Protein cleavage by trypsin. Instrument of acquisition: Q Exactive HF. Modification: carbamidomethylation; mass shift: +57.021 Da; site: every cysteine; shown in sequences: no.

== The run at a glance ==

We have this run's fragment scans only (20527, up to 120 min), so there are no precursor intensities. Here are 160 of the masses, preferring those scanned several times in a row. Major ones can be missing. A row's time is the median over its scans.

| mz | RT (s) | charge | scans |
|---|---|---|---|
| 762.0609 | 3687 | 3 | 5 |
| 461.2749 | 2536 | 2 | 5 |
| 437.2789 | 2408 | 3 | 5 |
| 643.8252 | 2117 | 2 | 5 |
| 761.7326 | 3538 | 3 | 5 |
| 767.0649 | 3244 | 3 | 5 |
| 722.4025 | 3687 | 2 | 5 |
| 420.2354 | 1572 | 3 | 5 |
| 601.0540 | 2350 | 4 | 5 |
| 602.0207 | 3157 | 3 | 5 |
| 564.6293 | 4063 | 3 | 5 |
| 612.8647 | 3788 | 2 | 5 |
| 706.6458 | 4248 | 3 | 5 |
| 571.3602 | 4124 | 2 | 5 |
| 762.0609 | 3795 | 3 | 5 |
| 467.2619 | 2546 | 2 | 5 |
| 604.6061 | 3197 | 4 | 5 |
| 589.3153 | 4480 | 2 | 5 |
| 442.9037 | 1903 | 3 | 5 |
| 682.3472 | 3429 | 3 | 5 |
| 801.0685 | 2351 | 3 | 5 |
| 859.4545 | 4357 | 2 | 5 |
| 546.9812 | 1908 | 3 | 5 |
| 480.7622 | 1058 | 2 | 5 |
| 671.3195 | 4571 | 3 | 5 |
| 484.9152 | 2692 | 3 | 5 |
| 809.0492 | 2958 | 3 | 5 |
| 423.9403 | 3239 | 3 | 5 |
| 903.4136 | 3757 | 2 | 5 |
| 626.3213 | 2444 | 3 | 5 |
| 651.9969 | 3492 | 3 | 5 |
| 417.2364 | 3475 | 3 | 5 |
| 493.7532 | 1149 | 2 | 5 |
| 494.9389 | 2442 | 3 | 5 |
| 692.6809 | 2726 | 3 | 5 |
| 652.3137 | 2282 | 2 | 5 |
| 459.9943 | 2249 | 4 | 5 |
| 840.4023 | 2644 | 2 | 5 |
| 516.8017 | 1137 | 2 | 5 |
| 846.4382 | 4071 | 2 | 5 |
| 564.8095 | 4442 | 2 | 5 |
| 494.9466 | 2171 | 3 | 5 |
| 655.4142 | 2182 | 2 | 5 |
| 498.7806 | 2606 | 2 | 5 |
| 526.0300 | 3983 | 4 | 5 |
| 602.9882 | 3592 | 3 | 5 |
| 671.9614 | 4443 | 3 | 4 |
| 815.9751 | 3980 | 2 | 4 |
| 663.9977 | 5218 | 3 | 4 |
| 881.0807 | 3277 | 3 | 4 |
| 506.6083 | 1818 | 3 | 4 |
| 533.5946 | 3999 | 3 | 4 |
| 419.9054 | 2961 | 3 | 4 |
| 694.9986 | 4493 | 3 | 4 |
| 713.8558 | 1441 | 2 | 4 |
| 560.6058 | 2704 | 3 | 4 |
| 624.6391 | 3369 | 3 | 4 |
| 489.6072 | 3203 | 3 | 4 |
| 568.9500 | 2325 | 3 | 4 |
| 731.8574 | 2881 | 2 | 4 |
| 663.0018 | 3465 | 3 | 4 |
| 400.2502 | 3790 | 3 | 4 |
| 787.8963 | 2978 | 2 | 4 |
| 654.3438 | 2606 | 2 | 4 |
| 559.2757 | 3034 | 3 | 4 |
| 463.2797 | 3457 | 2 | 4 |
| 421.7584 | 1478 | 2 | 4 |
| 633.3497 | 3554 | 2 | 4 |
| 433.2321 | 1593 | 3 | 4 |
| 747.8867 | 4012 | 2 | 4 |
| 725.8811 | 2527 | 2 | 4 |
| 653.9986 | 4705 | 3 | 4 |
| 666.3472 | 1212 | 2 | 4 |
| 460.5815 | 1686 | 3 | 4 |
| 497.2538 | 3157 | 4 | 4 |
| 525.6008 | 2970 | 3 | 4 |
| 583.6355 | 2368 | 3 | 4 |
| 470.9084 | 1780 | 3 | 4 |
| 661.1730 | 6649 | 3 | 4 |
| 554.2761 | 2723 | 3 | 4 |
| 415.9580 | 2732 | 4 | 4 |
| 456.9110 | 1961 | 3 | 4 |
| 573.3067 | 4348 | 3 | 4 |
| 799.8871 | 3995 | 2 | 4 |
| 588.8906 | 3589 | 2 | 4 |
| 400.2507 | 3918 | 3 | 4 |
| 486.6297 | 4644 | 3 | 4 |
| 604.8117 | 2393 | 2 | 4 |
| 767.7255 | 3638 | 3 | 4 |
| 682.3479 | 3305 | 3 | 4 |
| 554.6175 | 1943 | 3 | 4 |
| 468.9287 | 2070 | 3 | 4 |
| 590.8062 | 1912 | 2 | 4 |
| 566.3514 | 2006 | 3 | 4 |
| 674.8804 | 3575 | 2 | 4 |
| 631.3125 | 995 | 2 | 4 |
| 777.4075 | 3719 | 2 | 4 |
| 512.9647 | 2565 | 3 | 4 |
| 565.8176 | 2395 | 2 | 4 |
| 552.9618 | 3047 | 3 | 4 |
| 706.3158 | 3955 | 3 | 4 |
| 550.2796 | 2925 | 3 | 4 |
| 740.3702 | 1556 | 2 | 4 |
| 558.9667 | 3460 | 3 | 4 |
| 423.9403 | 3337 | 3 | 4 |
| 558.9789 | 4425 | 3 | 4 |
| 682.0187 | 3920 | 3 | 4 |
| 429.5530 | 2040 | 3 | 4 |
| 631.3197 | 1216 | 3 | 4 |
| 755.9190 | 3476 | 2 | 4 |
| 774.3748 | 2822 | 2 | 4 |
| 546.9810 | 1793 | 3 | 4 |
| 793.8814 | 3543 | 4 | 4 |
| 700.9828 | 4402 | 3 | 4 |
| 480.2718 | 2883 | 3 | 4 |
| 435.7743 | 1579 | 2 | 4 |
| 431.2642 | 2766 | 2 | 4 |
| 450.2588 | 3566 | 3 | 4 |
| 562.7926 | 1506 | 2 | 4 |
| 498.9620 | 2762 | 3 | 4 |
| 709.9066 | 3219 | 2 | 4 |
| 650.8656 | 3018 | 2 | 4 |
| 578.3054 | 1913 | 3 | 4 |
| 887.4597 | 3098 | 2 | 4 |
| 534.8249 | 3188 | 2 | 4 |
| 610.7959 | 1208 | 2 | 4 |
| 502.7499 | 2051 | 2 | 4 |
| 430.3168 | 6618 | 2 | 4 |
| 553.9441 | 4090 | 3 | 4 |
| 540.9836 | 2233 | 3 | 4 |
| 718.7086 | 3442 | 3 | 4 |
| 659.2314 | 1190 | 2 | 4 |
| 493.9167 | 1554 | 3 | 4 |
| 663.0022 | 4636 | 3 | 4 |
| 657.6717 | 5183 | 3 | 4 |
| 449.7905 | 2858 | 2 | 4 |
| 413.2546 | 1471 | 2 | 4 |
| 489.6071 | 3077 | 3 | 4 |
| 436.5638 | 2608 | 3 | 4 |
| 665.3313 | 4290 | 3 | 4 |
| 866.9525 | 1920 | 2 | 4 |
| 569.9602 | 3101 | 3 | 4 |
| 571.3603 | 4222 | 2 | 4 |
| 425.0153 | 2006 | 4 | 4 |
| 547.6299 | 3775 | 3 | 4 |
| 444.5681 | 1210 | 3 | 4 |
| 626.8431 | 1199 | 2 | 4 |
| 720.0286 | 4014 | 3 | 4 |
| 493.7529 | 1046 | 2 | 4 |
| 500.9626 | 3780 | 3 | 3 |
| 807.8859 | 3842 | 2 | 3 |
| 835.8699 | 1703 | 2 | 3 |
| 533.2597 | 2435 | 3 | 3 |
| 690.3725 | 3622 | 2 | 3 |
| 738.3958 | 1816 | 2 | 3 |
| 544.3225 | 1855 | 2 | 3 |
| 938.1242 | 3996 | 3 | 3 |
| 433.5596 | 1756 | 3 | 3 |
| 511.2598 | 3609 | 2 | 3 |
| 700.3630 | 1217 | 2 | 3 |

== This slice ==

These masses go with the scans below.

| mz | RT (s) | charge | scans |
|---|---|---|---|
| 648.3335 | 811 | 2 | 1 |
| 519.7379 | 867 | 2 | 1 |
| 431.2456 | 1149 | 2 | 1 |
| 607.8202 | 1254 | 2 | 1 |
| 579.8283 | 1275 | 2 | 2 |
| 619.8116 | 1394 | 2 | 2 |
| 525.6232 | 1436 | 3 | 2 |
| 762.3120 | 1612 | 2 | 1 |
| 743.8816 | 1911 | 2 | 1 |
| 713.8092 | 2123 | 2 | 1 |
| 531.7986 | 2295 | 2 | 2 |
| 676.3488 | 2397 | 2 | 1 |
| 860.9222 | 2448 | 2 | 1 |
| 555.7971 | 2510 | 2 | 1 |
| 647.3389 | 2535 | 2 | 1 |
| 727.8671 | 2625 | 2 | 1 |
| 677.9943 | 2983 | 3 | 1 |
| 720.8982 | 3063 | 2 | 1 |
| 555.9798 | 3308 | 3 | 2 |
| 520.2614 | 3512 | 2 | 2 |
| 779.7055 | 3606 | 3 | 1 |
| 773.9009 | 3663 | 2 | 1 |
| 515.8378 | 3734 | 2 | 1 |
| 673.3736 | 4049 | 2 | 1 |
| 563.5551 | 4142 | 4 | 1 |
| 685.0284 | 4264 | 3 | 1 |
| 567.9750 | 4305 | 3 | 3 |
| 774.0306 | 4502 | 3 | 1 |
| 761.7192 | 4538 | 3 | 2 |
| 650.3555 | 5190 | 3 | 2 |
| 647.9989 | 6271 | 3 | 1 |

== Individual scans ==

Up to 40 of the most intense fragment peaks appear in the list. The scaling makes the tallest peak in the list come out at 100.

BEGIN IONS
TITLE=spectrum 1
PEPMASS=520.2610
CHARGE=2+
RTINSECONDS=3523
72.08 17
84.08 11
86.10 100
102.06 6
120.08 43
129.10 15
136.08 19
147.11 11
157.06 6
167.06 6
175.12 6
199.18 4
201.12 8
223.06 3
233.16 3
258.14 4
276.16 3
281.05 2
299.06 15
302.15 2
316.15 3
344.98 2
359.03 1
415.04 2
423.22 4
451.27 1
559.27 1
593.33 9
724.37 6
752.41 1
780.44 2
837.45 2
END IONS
Peptide candidates:
  SDLMGLFEK [firm, 99%]
Fragment matches:
* 86.10 = imm. L/I
* 120.08 = imm. F
* 129.10 = y1-H2O
* 84.08 = imm. K-NH3
* 147.11 = y1
* 593.33 = y5
* 102.06 = imm. E
* 724.37 = y6
* 423.22 = y3
* 258.14 = y2-H2O
* 316.15 = b3
* 276.16 = y2
* 302.15 = int LMG
* 837.45 = y7

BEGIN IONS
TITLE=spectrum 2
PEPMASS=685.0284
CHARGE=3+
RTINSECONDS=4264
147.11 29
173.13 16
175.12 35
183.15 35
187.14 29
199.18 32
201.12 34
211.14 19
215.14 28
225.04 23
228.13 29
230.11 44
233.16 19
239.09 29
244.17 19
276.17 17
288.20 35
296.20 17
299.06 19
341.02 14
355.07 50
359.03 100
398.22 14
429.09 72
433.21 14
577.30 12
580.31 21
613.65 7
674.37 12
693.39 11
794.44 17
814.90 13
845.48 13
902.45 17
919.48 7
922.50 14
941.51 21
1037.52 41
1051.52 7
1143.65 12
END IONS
Peptide candidates:
  LHFYLNNIDQTLEYLR selected as M+1 [firm, 99%]
Fragment matches:
* 1037.52 = y8
* 175.12 = y1
* 288.20 = y2
* 580.31 = y4
* 902.45 = b7
* 794.44 = y6
* 398.22 = b3
* 922.50 = y7
* 674.37 = b5
* 693.39 = y5

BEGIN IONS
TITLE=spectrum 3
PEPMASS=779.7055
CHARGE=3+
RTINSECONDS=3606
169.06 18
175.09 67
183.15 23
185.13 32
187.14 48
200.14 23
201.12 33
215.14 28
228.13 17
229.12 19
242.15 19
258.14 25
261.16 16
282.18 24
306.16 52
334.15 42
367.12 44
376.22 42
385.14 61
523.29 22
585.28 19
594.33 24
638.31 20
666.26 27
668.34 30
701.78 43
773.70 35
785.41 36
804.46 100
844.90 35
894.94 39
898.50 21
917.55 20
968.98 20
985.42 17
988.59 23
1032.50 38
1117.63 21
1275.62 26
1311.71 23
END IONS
Peptide candidates:
  QGDTFSCMVGHEALPLAFTQK [good, 90%]
Fragment matches:
* 804.46 = y7
* 385.14 = b4-NH3
* 701.78 = b13-H2O(2+)
* 376.22 = y3
* 894.94 = y16(2+)
* 773.70 = precursor-H2O(3+)
* 185.13 = int AL
* 666.26 = b12-H2O(2+)
* 258.14 = y2-NH3
* 594.33 = y5
* 282.18 = int ALP
* 1311.71 = y12
* 988.59 = y9
* 523.29 = y4
* 1117.63 = y10
* 917.55 = y8
* 169.06 = b2-NH3

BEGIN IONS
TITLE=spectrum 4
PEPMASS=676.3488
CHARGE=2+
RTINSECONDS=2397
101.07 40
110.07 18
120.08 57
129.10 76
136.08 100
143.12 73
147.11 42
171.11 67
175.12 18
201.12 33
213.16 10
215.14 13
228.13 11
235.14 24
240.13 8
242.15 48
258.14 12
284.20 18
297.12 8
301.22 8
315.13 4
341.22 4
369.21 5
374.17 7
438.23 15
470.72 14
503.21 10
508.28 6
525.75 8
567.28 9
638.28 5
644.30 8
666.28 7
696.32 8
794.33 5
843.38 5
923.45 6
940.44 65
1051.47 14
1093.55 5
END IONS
Peptide candidates:
  AVLQPFEEYQK [firm, 99%]
Fragment matches:
* 136.08 = imm. Y
* 129.10 = y1-H2O
* 143.12 = a2
* 171.11 = b2
* 940.44 = y7
* 120.08 = imm. F
* 242.15 = int LQ
* 147.11 = y1
* 101.07 = imm. Q
* 284.20 = b3
* 438.23 = y3
* 470.72 = y7(2+)
* 1051.47 = y8-NH3
* 258.14 = y2-NH3
* 213.16 = int VL
* 503.21 = int PFEE
* 567.28 = y4
* 525.75 = y8-H2O(2+)
* 696.32 = y5
* 374.17 = int PFE
* 666.28 = int PFEEY
* 794.33 = int PFEEYQ
* 843.38 = y6
* 341.22 = int VLQ

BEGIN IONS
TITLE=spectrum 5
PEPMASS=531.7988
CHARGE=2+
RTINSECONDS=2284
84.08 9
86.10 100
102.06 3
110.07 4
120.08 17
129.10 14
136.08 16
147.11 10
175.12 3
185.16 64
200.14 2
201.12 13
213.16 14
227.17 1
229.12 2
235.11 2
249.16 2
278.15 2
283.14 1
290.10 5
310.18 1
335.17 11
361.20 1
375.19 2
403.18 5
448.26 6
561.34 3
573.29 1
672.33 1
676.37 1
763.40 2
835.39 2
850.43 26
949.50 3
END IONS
Peptide candidates:
  LVSSDIIGMK [firm, 99%]
Fragment matches:
* 86.10 = imm. L/I
* 185.16 = a2
* 850.43 = y8
* 213.16 = b2
* 129.10 = y1-H2O
* 201.12 = int DI-CO
* 335.17 = y3
* 147.11 = y1
* 84.08 = imm. K-NH3
* 448.26 = y4
* 403.18 = int SSDI
* 290.10 = int SSD
* 561.34 = y5
* 949.50 = y9
* 763.40 = y7
* 229.12 = int DI
* 278.15 = y2
* 676.37 = y6
* 227.17 = int II

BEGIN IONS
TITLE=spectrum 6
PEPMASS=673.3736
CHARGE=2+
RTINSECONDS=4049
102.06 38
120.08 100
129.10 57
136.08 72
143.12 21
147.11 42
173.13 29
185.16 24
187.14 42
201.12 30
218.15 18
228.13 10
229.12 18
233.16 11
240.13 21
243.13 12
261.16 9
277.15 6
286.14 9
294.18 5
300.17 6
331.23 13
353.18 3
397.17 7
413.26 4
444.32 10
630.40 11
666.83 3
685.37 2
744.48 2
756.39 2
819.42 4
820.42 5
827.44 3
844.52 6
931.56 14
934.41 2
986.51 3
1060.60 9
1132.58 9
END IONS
Peptide candidates:
  EGVESTIWLLAK [good, 95%]
Fragment matches:
* 129.10 = y1-H2O
* 147.11 = y1
* 102.06 = a1
* 201.12 = y2-NH3
* 218.15 = y2
* 931.56 = y8
* 331.23 = y3
* 630.40 = y5
* 444.32 = y4
* 1060.60 = y9
* 286.14 = b3
* 397.17 = b4-H2O
* 844.52 = y7
* 413.26 = int IWL

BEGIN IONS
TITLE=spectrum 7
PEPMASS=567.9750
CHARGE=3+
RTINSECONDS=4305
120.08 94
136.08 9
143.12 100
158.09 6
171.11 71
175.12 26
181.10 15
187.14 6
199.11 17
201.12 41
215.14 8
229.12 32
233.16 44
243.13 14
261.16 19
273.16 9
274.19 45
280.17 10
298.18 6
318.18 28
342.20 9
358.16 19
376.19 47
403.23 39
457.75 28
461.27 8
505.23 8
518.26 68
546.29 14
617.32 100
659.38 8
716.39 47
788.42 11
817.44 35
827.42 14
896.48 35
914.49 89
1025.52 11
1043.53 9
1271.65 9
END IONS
Peptide candidates:
  ALFVDLEPSVIDEVR [good, 95%]
Fragment matches:
* 120.08 = imm. F
* 914.49 = y8
* 518.26 = y4
* 274.19 = y2
* 233.16 = int LF-CO
* 201.12 = int DL-CO
* 403.23 = y3
* 896.48 = y8-H2O
* 817.44 = y7
* 229.12 = int DL
* 457.75 = y8(2+)
* 175.12 = y1
* 261.16 = int LF
* 358.16 = int DLE
* 243.13 = int LE
* 546.29 = b5
* 1025.52 = y9-H2O
* 788.42 = b7
* 1271.65 = y11
* 1043.53 = y9
* 659.38 = b6
* 215.14 = int LE-CO
* 158.09 = y1-NH3

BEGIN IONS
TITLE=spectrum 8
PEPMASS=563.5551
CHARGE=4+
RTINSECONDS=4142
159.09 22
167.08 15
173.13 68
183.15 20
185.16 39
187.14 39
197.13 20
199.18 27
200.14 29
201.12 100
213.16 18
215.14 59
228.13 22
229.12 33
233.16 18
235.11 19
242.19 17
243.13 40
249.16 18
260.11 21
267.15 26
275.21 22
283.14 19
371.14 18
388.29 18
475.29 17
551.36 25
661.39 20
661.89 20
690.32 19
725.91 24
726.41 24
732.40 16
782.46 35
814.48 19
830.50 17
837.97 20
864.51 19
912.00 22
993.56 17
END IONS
Peptide candidates:
  ADLEMQIESLKEELAYLKK [firm, 99%]
Fragment matches:
* 782.46 = y13(2+)
* 551.36 = y4
* 726.41 = y12(2+) iso1
* 725.91 = y12(2+)
* 912.00 = y15(2+)
* 275.21 = y2
* 661.89 = y11(2+) iso1
* 837.97 = y14-NH3(2+)
* 661.39 = y11(2+)
* 864.51 = y7
* 388.29 = y3
* 993.56 = y8

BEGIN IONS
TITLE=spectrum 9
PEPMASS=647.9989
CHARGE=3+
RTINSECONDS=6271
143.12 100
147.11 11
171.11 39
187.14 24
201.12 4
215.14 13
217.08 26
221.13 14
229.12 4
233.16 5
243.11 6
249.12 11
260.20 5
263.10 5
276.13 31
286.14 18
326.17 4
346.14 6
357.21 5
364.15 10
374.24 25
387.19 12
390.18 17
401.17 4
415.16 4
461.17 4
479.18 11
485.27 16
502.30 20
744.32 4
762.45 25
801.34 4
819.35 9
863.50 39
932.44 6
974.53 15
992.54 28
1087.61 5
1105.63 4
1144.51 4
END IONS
Peptide candidates:
  GLDTFDSTLETIFQNLK [firm, 99%]
Fragment matches:
* 143.12 = a2
* 171.11 = b2
* 863.50 = y7
* 276.13 = int FQ
* 992.54 = y8
* 217.08 = int DT
* 374.24 = y3
* 762.45 = y6
* 187.14 = int TL-CO
* 502.30 = y4
* 286.14 = b3
* 390.18 = int FQN
* 485.27 = y4-NH3
* 974.53 = y8-H2O
* 221.13 = int TF-CO
* 215.14 = int TL
* 387.19 = b4
* 147.11 = y1
* 479.18 = int DTFD
* 249.12 = int TF
* 364.15 = int DTF
* 819.35 = b8-H2O
* 243.11 = int QN
* 346.14 = int DTF-H2O
* 932.44 = b9-H2O
* 1087.61 = y9-H2O
* 260.20 = y2
* 357.21 = y3-NH3
* 263.10 = int FD
* 201.12 = int LD-CO
* 1105.63 = y9
* 229.12 = int LD

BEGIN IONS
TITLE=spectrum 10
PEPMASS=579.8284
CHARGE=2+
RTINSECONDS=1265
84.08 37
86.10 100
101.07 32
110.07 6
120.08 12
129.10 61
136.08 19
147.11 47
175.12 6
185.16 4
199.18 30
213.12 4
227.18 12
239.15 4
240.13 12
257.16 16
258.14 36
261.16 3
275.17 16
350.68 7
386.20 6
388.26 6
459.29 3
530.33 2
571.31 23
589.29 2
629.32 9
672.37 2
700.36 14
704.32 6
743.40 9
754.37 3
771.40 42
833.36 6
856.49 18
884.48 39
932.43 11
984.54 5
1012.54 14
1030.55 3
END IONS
Peptide candidates:
  RTELEAALQK [firm, 99%]
Fragment matches:
* 86.10 = imm. L/I
* 129.10 = y1-H2O
* 147.11 = y1
* 771.40 = b7
* 884.48 = b8
* 84.08 = imm. K-NH3
* 258.14 = y2-NH3
* 101.07 = imm. Q
* 571.31 = precursor-NH3(2+)
* 856.49 = a8
* 257.16 = y2-H2O
* 275.17 = y2
* 700.36 = b6
* 1012.54 = b9
* 629.32 = b5
* 743.40 = a7
* 350.68 = b6(2+)
* 388.26 = y3
* 386.20 = b7(2+)
* 984.54 = y9-H2O
* 459.29 = y4
* 754.37 = b7-NH3
* 530.33 = y5
* 672.37 = a6

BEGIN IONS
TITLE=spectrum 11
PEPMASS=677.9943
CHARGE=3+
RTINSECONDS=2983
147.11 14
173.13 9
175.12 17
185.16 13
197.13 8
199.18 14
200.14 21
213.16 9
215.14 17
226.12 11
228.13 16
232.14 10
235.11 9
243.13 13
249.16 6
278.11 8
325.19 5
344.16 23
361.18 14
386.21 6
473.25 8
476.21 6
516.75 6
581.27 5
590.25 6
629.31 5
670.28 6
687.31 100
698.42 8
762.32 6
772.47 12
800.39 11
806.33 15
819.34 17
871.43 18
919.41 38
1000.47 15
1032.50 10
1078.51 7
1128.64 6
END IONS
Peptide candidates: unassigned

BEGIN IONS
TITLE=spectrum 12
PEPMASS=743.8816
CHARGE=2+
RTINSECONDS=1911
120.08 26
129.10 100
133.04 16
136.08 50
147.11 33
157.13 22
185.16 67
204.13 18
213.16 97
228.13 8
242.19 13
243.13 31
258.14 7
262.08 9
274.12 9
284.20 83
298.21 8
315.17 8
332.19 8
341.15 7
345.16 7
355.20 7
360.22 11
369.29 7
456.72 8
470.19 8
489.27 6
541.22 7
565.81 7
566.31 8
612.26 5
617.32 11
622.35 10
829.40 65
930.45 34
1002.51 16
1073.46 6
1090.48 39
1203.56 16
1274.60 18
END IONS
Peptide candidates:
  VLALCTPDQEAAAK [firm, 99%]
Fragment matches:
* 129.10 = y1-H2O
* 213.16 = b2
* 284.20 = b3
* 185.16 = a2
* 829.40 = y8
* 1090.48 = y10
* 930.45 = y9
* 147.11 = y1
* 1274.60 = y12
* 1203.56 = y11
* 133.04 = imm. C(cam)
* 360.22 = y4
* 617.32 = y6
* 274.12 = int LC
* 262.08 = int CT
* 470.19 = int PDQE
* 456.72 = y9-H2O(2+)
* 298.21 = int LAL
* 345.16 = int ALC
* 341.15 = int PDQ
* 541.22 = int PDQEA
* 1073.46 = y10-NH3
* 489.27 = y5
* 612.26 = int PDQEAA

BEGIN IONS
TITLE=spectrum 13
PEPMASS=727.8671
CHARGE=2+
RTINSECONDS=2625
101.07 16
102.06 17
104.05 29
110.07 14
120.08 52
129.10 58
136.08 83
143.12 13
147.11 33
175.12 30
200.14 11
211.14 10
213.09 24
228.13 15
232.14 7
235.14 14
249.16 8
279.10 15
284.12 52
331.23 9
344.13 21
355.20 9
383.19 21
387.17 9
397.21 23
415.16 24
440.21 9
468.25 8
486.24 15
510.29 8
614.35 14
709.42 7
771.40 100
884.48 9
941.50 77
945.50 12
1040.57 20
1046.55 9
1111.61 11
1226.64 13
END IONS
Peptide candidates:
  MPN(+0.98)AVGIPEEQLR [firm, 99%]
Fragment matches:
* 771.40 = y6
* 941.50 = y8
* 284.12 = int PN(+0.98)A
* 175.12 = y1
* 104.05 = imm. M
* 415.16 = b4
* 397.21 = int GIPE
* 344.13 = b3
* 383.19 = int PN(+0.98)AV
* 1040.57 = y9
* 102.06 = imm. E
* 101.07 = imm. Q
* 228.13 = int AVG
* 1226.64 = y11
* 1111.61 = y10
* 440.21 = int PN(+0.98)AVG
* 884.48 = y7
* 387.17 = a4

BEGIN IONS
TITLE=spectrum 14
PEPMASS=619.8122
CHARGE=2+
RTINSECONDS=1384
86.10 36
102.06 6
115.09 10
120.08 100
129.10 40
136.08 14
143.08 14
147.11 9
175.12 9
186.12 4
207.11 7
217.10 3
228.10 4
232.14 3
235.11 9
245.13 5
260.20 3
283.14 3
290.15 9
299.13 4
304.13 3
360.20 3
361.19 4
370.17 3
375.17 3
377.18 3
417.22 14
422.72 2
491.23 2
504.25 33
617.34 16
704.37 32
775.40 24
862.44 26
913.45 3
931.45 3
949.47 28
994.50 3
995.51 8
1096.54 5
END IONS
Peptide candidates:
  AAFSSASISGGAGR [firm, 99%]
Fragment matches:
* 120.08 = imm. F
* 86.10 = imm. L/I
* 504.25 = y6
* 704.37 = y8
* 949.47 = y11
* 862.44 = y10
* 775.40 = y9
* 617.34 = y7
* 417.22 = y5
* 143.08 = b2
* 115.09 = a2
* 290.15 = b3
* 175.12 = y1
* 235.11 = int FS
* 207.11 = int FS-CO
* 1096.54 = y12
* 377.18 = b4
* 217.10 = int FS-H2O
* 360.20 = y4
* 232.14 = y2
* 931.45 = y11-H2O
* 422.72 = y10-H2O(2+)

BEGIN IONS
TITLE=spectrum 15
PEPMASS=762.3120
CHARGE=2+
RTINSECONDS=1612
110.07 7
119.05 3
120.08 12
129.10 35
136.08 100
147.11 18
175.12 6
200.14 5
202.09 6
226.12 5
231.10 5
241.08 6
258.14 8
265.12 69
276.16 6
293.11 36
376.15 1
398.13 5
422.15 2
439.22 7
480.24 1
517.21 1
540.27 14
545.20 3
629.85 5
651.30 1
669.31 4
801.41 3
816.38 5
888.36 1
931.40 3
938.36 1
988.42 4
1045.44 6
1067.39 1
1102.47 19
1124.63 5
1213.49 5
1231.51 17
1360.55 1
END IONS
Peptide candidates:
  YEEGGGDFETYEK [firm, 99%]
Fragment matches:
* 136.08 = imm. Y
* 265.12 = a2
* 293.11 = b2
* 129.10 = y1-H2O
* 1102.47 = y10
* 147.11 = y1
* 1231.51 = y11
* 540.27 = y4
* 120.08 = imm. F
* 258.14 = y2-H2O
* 439.22 = y3
* 1045.44 = y9
* 276.16 = y2
* 816.38 = y6
* 231.10 = int ET
* 1213.49 = y11-H2O
* 669.31 = y5
* 988.42 = y8
* 931.40 = y7
* 422.15 = b3
* 1360.55 = y12
* 651.30 = y5-H2O
* 1067.39 = b10-H2O

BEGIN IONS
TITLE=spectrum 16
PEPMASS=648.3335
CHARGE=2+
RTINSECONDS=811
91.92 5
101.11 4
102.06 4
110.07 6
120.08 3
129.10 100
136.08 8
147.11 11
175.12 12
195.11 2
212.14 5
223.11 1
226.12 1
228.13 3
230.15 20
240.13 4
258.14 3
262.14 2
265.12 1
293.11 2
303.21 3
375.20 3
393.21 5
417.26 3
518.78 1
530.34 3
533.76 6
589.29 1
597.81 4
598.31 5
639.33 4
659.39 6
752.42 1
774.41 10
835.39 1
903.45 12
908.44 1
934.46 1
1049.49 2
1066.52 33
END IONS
Peptide candidates:
  TKYEDEINKR [firm, 99%]
Fragment matches:
* 1066.52 = y8
* 230.15 = b2
* 175.12 = y1
* 903.45 = y7
* 774.41 = y6
* 136.08 = imm. Y
* 659.39 = y5
* 533.76 = y8(2+)
* 598.31 = y9(2+) iso1
* 393.21 = b3
* 212.14 = b2-H2O
* 102.06 = imm. E
* 597.81 = y9(2+)
* 101.11 = imm. K
* 639.33 = precursor-H2O(2+)
* 530.34 = y4
* 417.26 = y3
* 228.13 = int IN
* 375.20 = b3-H2O
* 303.21 = y2
* 293.11 = int YE
* 1049.49 = y8-NH3
* 265.12 = int YE-CO
* 589.29 = y9-NH3(2+)

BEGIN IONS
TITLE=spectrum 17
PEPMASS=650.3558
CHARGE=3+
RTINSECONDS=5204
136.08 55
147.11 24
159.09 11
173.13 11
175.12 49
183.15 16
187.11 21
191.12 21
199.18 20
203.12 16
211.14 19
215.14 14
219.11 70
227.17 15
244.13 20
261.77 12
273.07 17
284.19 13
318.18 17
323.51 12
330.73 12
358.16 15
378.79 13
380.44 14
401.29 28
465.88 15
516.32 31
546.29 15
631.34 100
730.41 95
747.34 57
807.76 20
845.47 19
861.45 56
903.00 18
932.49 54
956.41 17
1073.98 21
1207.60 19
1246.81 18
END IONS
Peptide candidates: unknown

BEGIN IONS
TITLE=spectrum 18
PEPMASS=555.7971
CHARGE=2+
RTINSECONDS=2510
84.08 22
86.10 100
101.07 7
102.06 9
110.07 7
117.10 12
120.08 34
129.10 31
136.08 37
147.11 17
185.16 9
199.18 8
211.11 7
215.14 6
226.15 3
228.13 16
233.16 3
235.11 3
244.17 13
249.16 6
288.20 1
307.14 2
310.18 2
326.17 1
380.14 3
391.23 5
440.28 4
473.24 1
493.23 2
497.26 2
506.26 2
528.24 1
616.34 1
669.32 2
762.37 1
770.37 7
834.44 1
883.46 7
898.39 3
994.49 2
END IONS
Peptide candidates:
  VQLTYDFPK [firm, 99%]
Fragment matches:
* 86.10 = imm. L/I
* 136.08 = imm. Y
* 120.08 = imm. F
* 129.10 = y1-H2O
* 84.08 = imm. K-NH3
* 147.11 = y1
* 228.13 = b2
* 244.17 = y2
* 883.46 = y7
* 101.07 = imm. Q
* 770.37 = y6
* 211.11 = b2-NH3
* 215.14 = int LT
* 391.23 = y3
* 380.14 = int TYD
* 226.15 = y2-H2O
* 497.26 = y8-H2O(2+)
* 506.26 = y4
* 669.32 = y5
* 994.49 = y8-NH3
* 493.23 = int LTYD

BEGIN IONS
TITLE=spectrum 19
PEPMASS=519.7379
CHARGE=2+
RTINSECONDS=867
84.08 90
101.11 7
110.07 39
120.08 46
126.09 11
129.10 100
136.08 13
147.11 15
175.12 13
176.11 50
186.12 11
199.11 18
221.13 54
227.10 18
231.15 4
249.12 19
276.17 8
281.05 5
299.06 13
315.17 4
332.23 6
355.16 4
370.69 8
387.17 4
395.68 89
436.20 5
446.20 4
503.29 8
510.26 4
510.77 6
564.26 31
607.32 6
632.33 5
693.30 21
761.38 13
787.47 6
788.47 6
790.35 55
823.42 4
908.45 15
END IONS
Peptide candidates:
  FTPEQCTR [firm, 99%]
Fragment matches:
* 395.68 = y6(2+)
* 790.35 = y6
* 221.13 = a2
* 120.08 = imm. F
* 564.26 = y4
* 693.30 = y5
* 249.12 = b2
* 199.11 = int TP
* 227.10 = int PE
* 175.12 = y1
* 276.17 = y2
* 436.20 = y3
* 387.17 = y6-NH3(2+)
* 355.16 = int PEQ
* 446.20 = y7(2+)

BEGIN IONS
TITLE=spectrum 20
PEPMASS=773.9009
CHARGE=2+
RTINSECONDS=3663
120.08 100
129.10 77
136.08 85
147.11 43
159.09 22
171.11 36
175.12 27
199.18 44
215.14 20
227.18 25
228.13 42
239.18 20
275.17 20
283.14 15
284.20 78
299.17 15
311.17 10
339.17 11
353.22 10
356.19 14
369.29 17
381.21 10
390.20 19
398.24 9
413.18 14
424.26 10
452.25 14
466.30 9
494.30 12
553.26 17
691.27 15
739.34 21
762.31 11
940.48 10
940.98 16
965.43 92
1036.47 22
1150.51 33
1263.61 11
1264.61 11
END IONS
Peptide candidates:
  IGIINAPQ(+0.98)WYDAGK [firm, 98%]
Fragment matches:
* 965.43 = y8
* 136.08 = imm. Y
* 284.20 = b3
* 129.10 = y1-H2O
* 199.18 = int II-CO
* 147.11 = y1
* 228.13 = int IN
* 171.11 = b2
* 1150.51 = y10
* 227.18 = int II
* 159.09 = imm. W
* 1036.47 = y9
* 739.34 = y6
* 275.17 = y3
* 390.20 = y4
* 553.26 = y5
* 299.17 = int INA
* 691.27 = int PQ(+0.98)WYD
* 283.14 = int NAP
* 413.18 = int PQ(+0.98)W
* 494.30 = b5-NH3
* 762.31 = int PQ(+0.98)WYDA
* 1264.61 = y11 iso1
* 1263.61 = y11
* 398.24 = int GIIN

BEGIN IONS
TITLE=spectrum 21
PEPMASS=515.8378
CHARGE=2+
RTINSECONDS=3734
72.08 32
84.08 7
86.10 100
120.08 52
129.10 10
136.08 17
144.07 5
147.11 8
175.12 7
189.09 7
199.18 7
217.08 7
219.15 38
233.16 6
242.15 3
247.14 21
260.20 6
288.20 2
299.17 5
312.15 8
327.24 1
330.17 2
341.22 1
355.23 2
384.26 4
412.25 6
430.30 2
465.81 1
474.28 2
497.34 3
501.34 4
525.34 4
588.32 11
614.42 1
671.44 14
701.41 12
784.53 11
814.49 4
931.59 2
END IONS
Peptide candidates:
  VFIGIAGIIK [firm, 99%]
Fragment matches:
* 86.10 = imm. L/I
* 120.08 = imm. F
* 219.15 = a2
* 72.08 = imm. V
* 247.14 = b2
* 671.44 = y7
* 784.53 = y8
* 129.10 = y1-H2O
* 147.11 = y1
* 84.08 = imm. K-NH3
* 260.20 = y2
* 299.17 = int GIAG
* 501.34 = y5
* 242.15 = int GIA
* 430.30 = y4
* 355.23 = int IGIA
* 931.59 = y9
* 614.42 = y6

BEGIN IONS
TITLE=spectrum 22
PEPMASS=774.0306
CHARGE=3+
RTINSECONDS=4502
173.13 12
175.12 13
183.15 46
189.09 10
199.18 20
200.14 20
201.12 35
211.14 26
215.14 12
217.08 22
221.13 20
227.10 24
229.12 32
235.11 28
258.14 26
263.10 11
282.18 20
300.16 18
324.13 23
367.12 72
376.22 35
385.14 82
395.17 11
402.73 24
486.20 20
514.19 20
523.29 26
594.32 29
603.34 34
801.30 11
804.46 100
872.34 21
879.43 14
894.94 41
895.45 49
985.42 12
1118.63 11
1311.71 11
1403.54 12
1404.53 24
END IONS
Compared with scan 3, the neutral mass is about 17.02 Da lighter. The peaks in common include that scan's y3, y4, y5, y7, y12 and y16(2+).
Peptide candidates:
  (-17.03)-QGDTFSCMVGHEALPLAFTQK [good, 90%]
Fragment matches:
* 804.46 = y7
* 385.14 = b4
* 367.12 = b4-H2O
* 895.45 = y16(2+) iso1
* 183.15 = int LP-CO
* 894.94 = y16(2+)
* 376.22 = y3
* 594.32 = y5
* 235.11 = int FS
* 211.14 = int LP
* 258.14 = y2-NH3
* 523.29 = y4
* 402.73 = y7(2+)
* 324.13 = int GHE
* 217.08 = int DT
* 282.18 = int ALP
* 514.19 = b5-H2O
* 1403.54 = b13
* 1311.71 = y12
* 395.17 = int GHEA
* 189.09 = int DT-CO

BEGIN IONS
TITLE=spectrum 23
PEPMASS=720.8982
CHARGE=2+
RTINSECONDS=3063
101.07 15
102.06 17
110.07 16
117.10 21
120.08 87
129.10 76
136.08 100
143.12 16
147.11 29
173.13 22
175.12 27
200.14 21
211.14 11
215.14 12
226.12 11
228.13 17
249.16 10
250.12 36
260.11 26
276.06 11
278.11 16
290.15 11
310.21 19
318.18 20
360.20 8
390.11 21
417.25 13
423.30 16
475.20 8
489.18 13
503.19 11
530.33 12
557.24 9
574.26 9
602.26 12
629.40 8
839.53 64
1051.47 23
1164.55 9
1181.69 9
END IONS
Peptide candidates:
  VCENVPIVLVGNK [firm, 99%]
Fragment matches:
* 129.10 = y1-H2O
* 839.53 = y8
* 147.11 = y1
* 260.11 = b2
* 318.18 = y3
* 310.21 = int VPI
* 102.06 = imm. E
* 423.30 = int PIVL
* 417.25 = y4
* 602.26 = b5
* 530.33 = y5
* 503.19 = b4
* 1181.69 = y11
* 574.26 = a5
* 475.20 = a4
* 629.40 = y6

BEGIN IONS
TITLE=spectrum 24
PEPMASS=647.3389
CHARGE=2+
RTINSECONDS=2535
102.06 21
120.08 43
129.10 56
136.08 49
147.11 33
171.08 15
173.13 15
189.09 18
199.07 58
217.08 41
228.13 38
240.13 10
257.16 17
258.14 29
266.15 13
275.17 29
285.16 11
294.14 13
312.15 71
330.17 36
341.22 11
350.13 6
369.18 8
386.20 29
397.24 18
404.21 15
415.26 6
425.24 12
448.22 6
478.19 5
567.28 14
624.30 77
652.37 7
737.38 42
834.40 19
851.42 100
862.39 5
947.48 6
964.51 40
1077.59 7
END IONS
Peptide candidates:
  TDLLNLQGEYK [good, 95%]
Fragment matches:
* 851.42 = y7
* 624.30 = y5
* 312.15 = b3-H2O
* 199.07 = b2-H2O
* 129.10 = y1-H2O
* 136.08 = imm. Y
* 737.38 = y6
* 217.08 = b2
* 964.51 = y8
* 228.13 = int LN
* 330.17 = b3
* 147.11 = y1
* 102.06 = imm. E
* 834.40 = y7-NH3
* 189.09 = a2
* 425.24 = b4-H2O
* 341.22 = int LLN
* 652.37 = b6-H2O
* 1077.59 = y9
* 350.13 = int GEY
* 947.48 = y8-NH3
* 478.19 = int QGEY

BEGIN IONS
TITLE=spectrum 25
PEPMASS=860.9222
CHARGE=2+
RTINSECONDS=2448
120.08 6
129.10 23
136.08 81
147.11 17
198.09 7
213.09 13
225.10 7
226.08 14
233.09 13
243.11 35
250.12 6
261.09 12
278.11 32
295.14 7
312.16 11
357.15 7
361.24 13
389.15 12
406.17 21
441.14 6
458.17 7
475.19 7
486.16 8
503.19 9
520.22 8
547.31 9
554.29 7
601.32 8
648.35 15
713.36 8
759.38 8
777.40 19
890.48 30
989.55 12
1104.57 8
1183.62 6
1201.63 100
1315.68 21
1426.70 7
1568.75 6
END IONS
Peptide candidates:
  YNQNPDVLETADTLK [firm, 99%]
Fragment matches:
* 1201.63 = y11
* 136.08 = imm. Y
* 243.11 = int NQ
* 278.11 = b2
* 890.48 = y8
* 129.10 = y1-H2O
* 406.17 = b3
* 1315.68 = y12
* 777.40 = y7
* 147.11 = y1
* 648.35 = y6
* 213.09 = int PD
* 361.24 = y3
* 389.15 = b3-NH3
* 989.55 = y9
* 261.09 = b2-NH3
* 312.16 = int PDV
* 503.19 = b4-NH3
* 547.31 = y5
* 520.22 = b4
* 1104.57 = y10
* 759.38 = y7-H2O
* 601.32 = y11(2+)
* 713.36 = y13-H2O(2+)
* 357.15 = int NQN
* 554.29 = int PDVLE
* 1426.70 = y13-NH3
* 250.12 = a2
* 1183.62 = y11-H2O

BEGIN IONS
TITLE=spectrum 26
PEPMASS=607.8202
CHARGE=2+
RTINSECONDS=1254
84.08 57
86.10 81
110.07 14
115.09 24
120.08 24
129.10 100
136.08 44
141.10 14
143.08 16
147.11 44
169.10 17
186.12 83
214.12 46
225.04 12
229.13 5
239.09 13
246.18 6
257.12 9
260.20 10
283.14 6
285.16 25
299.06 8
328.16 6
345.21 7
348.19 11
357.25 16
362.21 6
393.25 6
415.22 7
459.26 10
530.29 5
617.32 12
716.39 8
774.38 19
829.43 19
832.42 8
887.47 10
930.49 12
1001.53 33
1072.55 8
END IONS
Peptide candidates:
  AAGGAICEQPLK [good, 90%]
Fragment matches:
* 129.10 = y1-H2O
* 86.10 = imm. L/I
* 84.08 = imm. K-NH3
* 147.11 = y1
* 115.09 = a2
* 774.38 = y6
* 357.25 = y3
* 143.08 = b2
* 260.20 = y2
* 887.47 = y7
* 257.12 = b4
* 1072.55 = y10
* 328.16 = b5
* 229.13 = a4

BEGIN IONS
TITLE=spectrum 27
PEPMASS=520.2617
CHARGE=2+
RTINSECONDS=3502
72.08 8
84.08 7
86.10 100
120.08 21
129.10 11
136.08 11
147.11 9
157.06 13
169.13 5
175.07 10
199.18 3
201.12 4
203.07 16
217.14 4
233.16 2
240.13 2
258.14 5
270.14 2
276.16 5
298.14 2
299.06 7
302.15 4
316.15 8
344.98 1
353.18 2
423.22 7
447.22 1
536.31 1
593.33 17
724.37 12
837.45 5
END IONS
The same precursor as scan 1 and at about the same time. Recurring here: that scan's b3, y1, y2, y3, y5, y6 and y7.
Peptide candidates:
  SDLMGLFEK [firm, 99%]
Fragment matches:
* 86.10 = imm. L/I
* 120.08 = imm. F
* 593.33 = y5
* 203.07 = b2
* 724.37 = y6
* 129.10 = y1-H2O
* 175.07 = a2
* 147.11 = y1
* 316.15 = b3
* 423.22 = y3
* 84.08 = imm. K-NH3
* 837.45 = y7
* 276.16 = y2
* 258.14 = y2-H2O
* 302.15 = int LMG
* 298.14 = b3-H2O
* 536.31 = y4
* 447.22 = int GLFE

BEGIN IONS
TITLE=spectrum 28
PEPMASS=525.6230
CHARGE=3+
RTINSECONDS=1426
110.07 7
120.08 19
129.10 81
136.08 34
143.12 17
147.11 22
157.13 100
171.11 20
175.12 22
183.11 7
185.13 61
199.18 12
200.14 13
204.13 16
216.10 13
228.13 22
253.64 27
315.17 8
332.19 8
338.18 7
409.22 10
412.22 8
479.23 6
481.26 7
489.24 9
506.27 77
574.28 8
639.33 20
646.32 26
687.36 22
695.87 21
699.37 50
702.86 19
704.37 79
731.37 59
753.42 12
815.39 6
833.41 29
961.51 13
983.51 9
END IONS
Peptide candidates: no peptide assigned

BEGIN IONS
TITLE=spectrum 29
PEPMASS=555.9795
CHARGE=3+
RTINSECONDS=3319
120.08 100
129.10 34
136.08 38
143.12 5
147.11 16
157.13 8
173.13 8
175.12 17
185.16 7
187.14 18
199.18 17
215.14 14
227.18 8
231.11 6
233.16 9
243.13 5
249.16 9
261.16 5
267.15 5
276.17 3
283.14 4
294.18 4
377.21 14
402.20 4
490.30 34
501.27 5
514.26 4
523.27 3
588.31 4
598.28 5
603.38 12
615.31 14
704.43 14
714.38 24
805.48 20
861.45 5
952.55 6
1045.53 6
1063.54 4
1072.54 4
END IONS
Peptide candidates:
  KGTDVNVFTTILTTR [firm, 99%]
Fragment matches:
* 120.08 = imm. F
* 490.30 = y4
* 714.38 = b7
* 805.48 = y7
* 187.14 = int TI-CO
* 199.18 = int IL-CO
* 175.12 = y1
* 704.43 = y6
* 377.21 = y3
* 615.31 = b6
* 215.14 = int TI
* 603.38 = y5
* 227.18 = int IL
* 952.55 = y8
* 1045.53 = b10-H2O
* 501.27 = b5
* 861.45 = b8
* 598.28 = b6-NH3
* 1063.54 = b10
* 402.20 = b4
* 276.17 = y2
* 523.27 = b10-H2O(2+)

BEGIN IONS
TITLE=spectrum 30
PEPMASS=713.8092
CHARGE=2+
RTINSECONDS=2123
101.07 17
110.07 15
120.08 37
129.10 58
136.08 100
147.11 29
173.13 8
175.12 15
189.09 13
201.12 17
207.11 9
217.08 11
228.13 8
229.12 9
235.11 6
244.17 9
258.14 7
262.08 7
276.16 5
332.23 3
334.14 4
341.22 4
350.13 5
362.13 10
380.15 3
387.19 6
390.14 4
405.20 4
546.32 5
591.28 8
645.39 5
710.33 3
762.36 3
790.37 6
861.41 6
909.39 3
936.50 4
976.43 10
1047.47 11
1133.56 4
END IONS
Peptide candidates:
  DTYADAAQWEEK [firm, 99%]
Fragment matches:
* 136.08 = imm. Y
* 129.10 = y1-H2O
* 147.11 = y1
* 101.07 = imm. Q
* 189.09 = a2
* 1047.47 = y9
* 217.08 = b2
* 362.13 = b3-H2O
* 976.43 = y8
* 207.11 = int YA-CO
* 591.28 = y4
* 258.14 = y2-H2O
* 235.11 = int YA
* 861.41 = y7
* 790.37 = y6
* 387.19 = y3-H2O
* 276.16 = y2
* 350.13 = int YAD
* 405.20 = y3
* 380.15 = b3

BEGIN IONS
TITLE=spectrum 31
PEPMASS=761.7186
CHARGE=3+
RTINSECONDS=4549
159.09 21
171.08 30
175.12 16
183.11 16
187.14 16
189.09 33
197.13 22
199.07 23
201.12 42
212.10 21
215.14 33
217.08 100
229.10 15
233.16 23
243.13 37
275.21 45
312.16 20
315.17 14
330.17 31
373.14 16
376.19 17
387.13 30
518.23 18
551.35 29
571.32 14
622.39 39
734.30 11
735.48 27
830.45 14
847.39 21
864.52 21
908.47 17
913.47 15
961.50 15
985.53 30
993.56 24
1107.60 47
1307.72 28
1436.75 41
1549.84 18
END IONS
Peptide candidates:
  TDLEM(+15.99)QIESLNEELAYLKK [firm, 99%]
Fragment matches:
* 217.08 = b2
* 1107.60 = y9
* 275.21 = y2
* 201.12 = int SL
* 1436.75 = y12
* 622.39 = y5
* 243.13 = int LE
* 189.09 = a2
* 215.14 = int LE-CO
* 330.17 = b3
* 551.35 = y4
* 1307.72 = y11
* 735.48 = y6
* 993.56 = y8
* 199.07 = b2-H2O
* 864.52 = y7
* 847.39 = b7
* 312.16 = b3-H2O
* 1549.84 = y13
* 518.23 = int LEM(+15.99)Q
* 373.14 = int NEE
* 183.11 = int SL-H2O
* 830.45 = y14-H2O(2+)
* 315.17 = int SLN
* 734.30 = b6

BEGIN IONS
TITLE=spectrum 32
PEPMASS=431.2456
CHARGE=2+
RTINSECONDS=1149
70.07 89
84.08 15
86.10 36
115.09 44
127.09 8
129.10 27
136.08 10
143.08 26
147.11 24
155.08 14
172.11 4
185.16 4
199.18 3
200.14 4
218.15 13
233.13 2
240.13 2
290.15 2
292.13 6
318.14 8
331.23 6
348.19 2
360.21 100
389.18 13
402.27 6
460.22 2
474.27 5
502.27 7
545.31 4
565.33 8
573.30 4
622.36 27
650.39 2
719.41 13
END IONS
Peptide candidates:
  AAPGYIAAK [firm, 99%]
Fragment matches:
* 360.21 = y7(2+)
* 70.07 = imm. P
* 115.09 = a2
* 86.10 = imm. L/I
* 129.10 = y1-H2O
* 622.36 = y6
* 143.08 = b2
* 147.11 = y1
* 84.08 = imm. K-NH3
* 155.08 = int PG
* 389.18 = int APGY
* 218.15 = y2
* 719.41 = y7
* 136.08 = imm. Y
* 565.33 = y5
* 318.14 = int PGY
* 127.09 = int PG-CO
* 502.27 = int PGYIA
* 402.27 = y4
* 545.31 = a6
* 573.30 = b6
* 200.14 = y2-H2O
* 348.19 = int YIA
* 460.22 = b5
* 240.13 = b3

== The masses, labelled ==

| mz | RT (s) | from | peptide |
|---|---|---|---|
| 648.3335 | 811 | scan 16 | TKYEDEINKR |
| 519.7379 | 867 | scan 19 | FTPEQCTR |
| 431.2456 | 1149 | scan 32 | AAPGYIAAK |
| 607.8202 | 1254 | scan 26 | AAGGAICEQPLK |
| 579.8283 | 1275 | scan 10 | RTELEAALQK |
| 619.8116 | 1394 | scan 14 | AAFSSASISGGAGR |
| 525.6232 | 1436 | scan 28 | not assigned |
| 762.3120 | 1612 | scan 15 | YEEGGGDFETYEK |
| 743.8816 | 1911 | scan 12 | VLALCTPDQEAAAK |
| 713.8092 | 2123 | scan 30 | DTYADAAQWEEK |
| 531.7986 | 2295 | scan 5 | LVSSDIIGMK |
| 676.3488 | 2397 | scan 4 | AVLQPFEEYQK |
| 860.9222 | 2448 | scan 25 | YNQNPDVLETADTLK |
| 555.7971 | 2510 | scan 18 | VQLTYDFPK |
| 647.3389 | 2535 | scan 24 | TDLLNLQGEYK |
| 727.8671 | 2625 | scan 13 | MPN(+0.98)AVGIPEEQLR |
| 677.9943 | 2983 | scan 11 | not assigned |
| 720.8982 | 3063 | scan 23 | VCENVPIVLVGNK |
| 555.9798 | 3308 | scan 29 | KGTDVNVFTTILTTR |
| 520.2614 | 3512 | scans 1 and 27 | SDLMGLFEK |
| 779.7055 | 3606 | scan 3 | QGDTFSCMVGHEALPLAFTQK |
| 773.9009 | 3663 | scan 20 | IGIINAPQ(+0.98)WYDAGK |
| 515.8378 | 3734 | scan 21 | VFIGIAGIIK |
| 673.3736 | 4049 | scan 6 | EGVESTIWLLAK |
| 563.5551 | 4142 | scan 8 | ADLEMQIESLKEELAYLKK |
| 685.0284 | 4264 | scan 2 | LHFYLNNIDQTLEYLR selected as M+1 |
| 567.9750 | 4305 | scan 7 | ALFVDLEPSVIDEVR |
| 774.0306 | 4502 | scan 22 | (-17.03)-QGDTFSCMVGHEALPLAFTQK |
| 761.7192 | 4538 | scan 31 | TDLEM(+15.99)QIESLNEELAYLKK |
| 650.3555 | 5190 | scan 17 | not assigned |
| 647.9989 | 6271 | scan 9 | GLDTFDSTLETIFQNLK |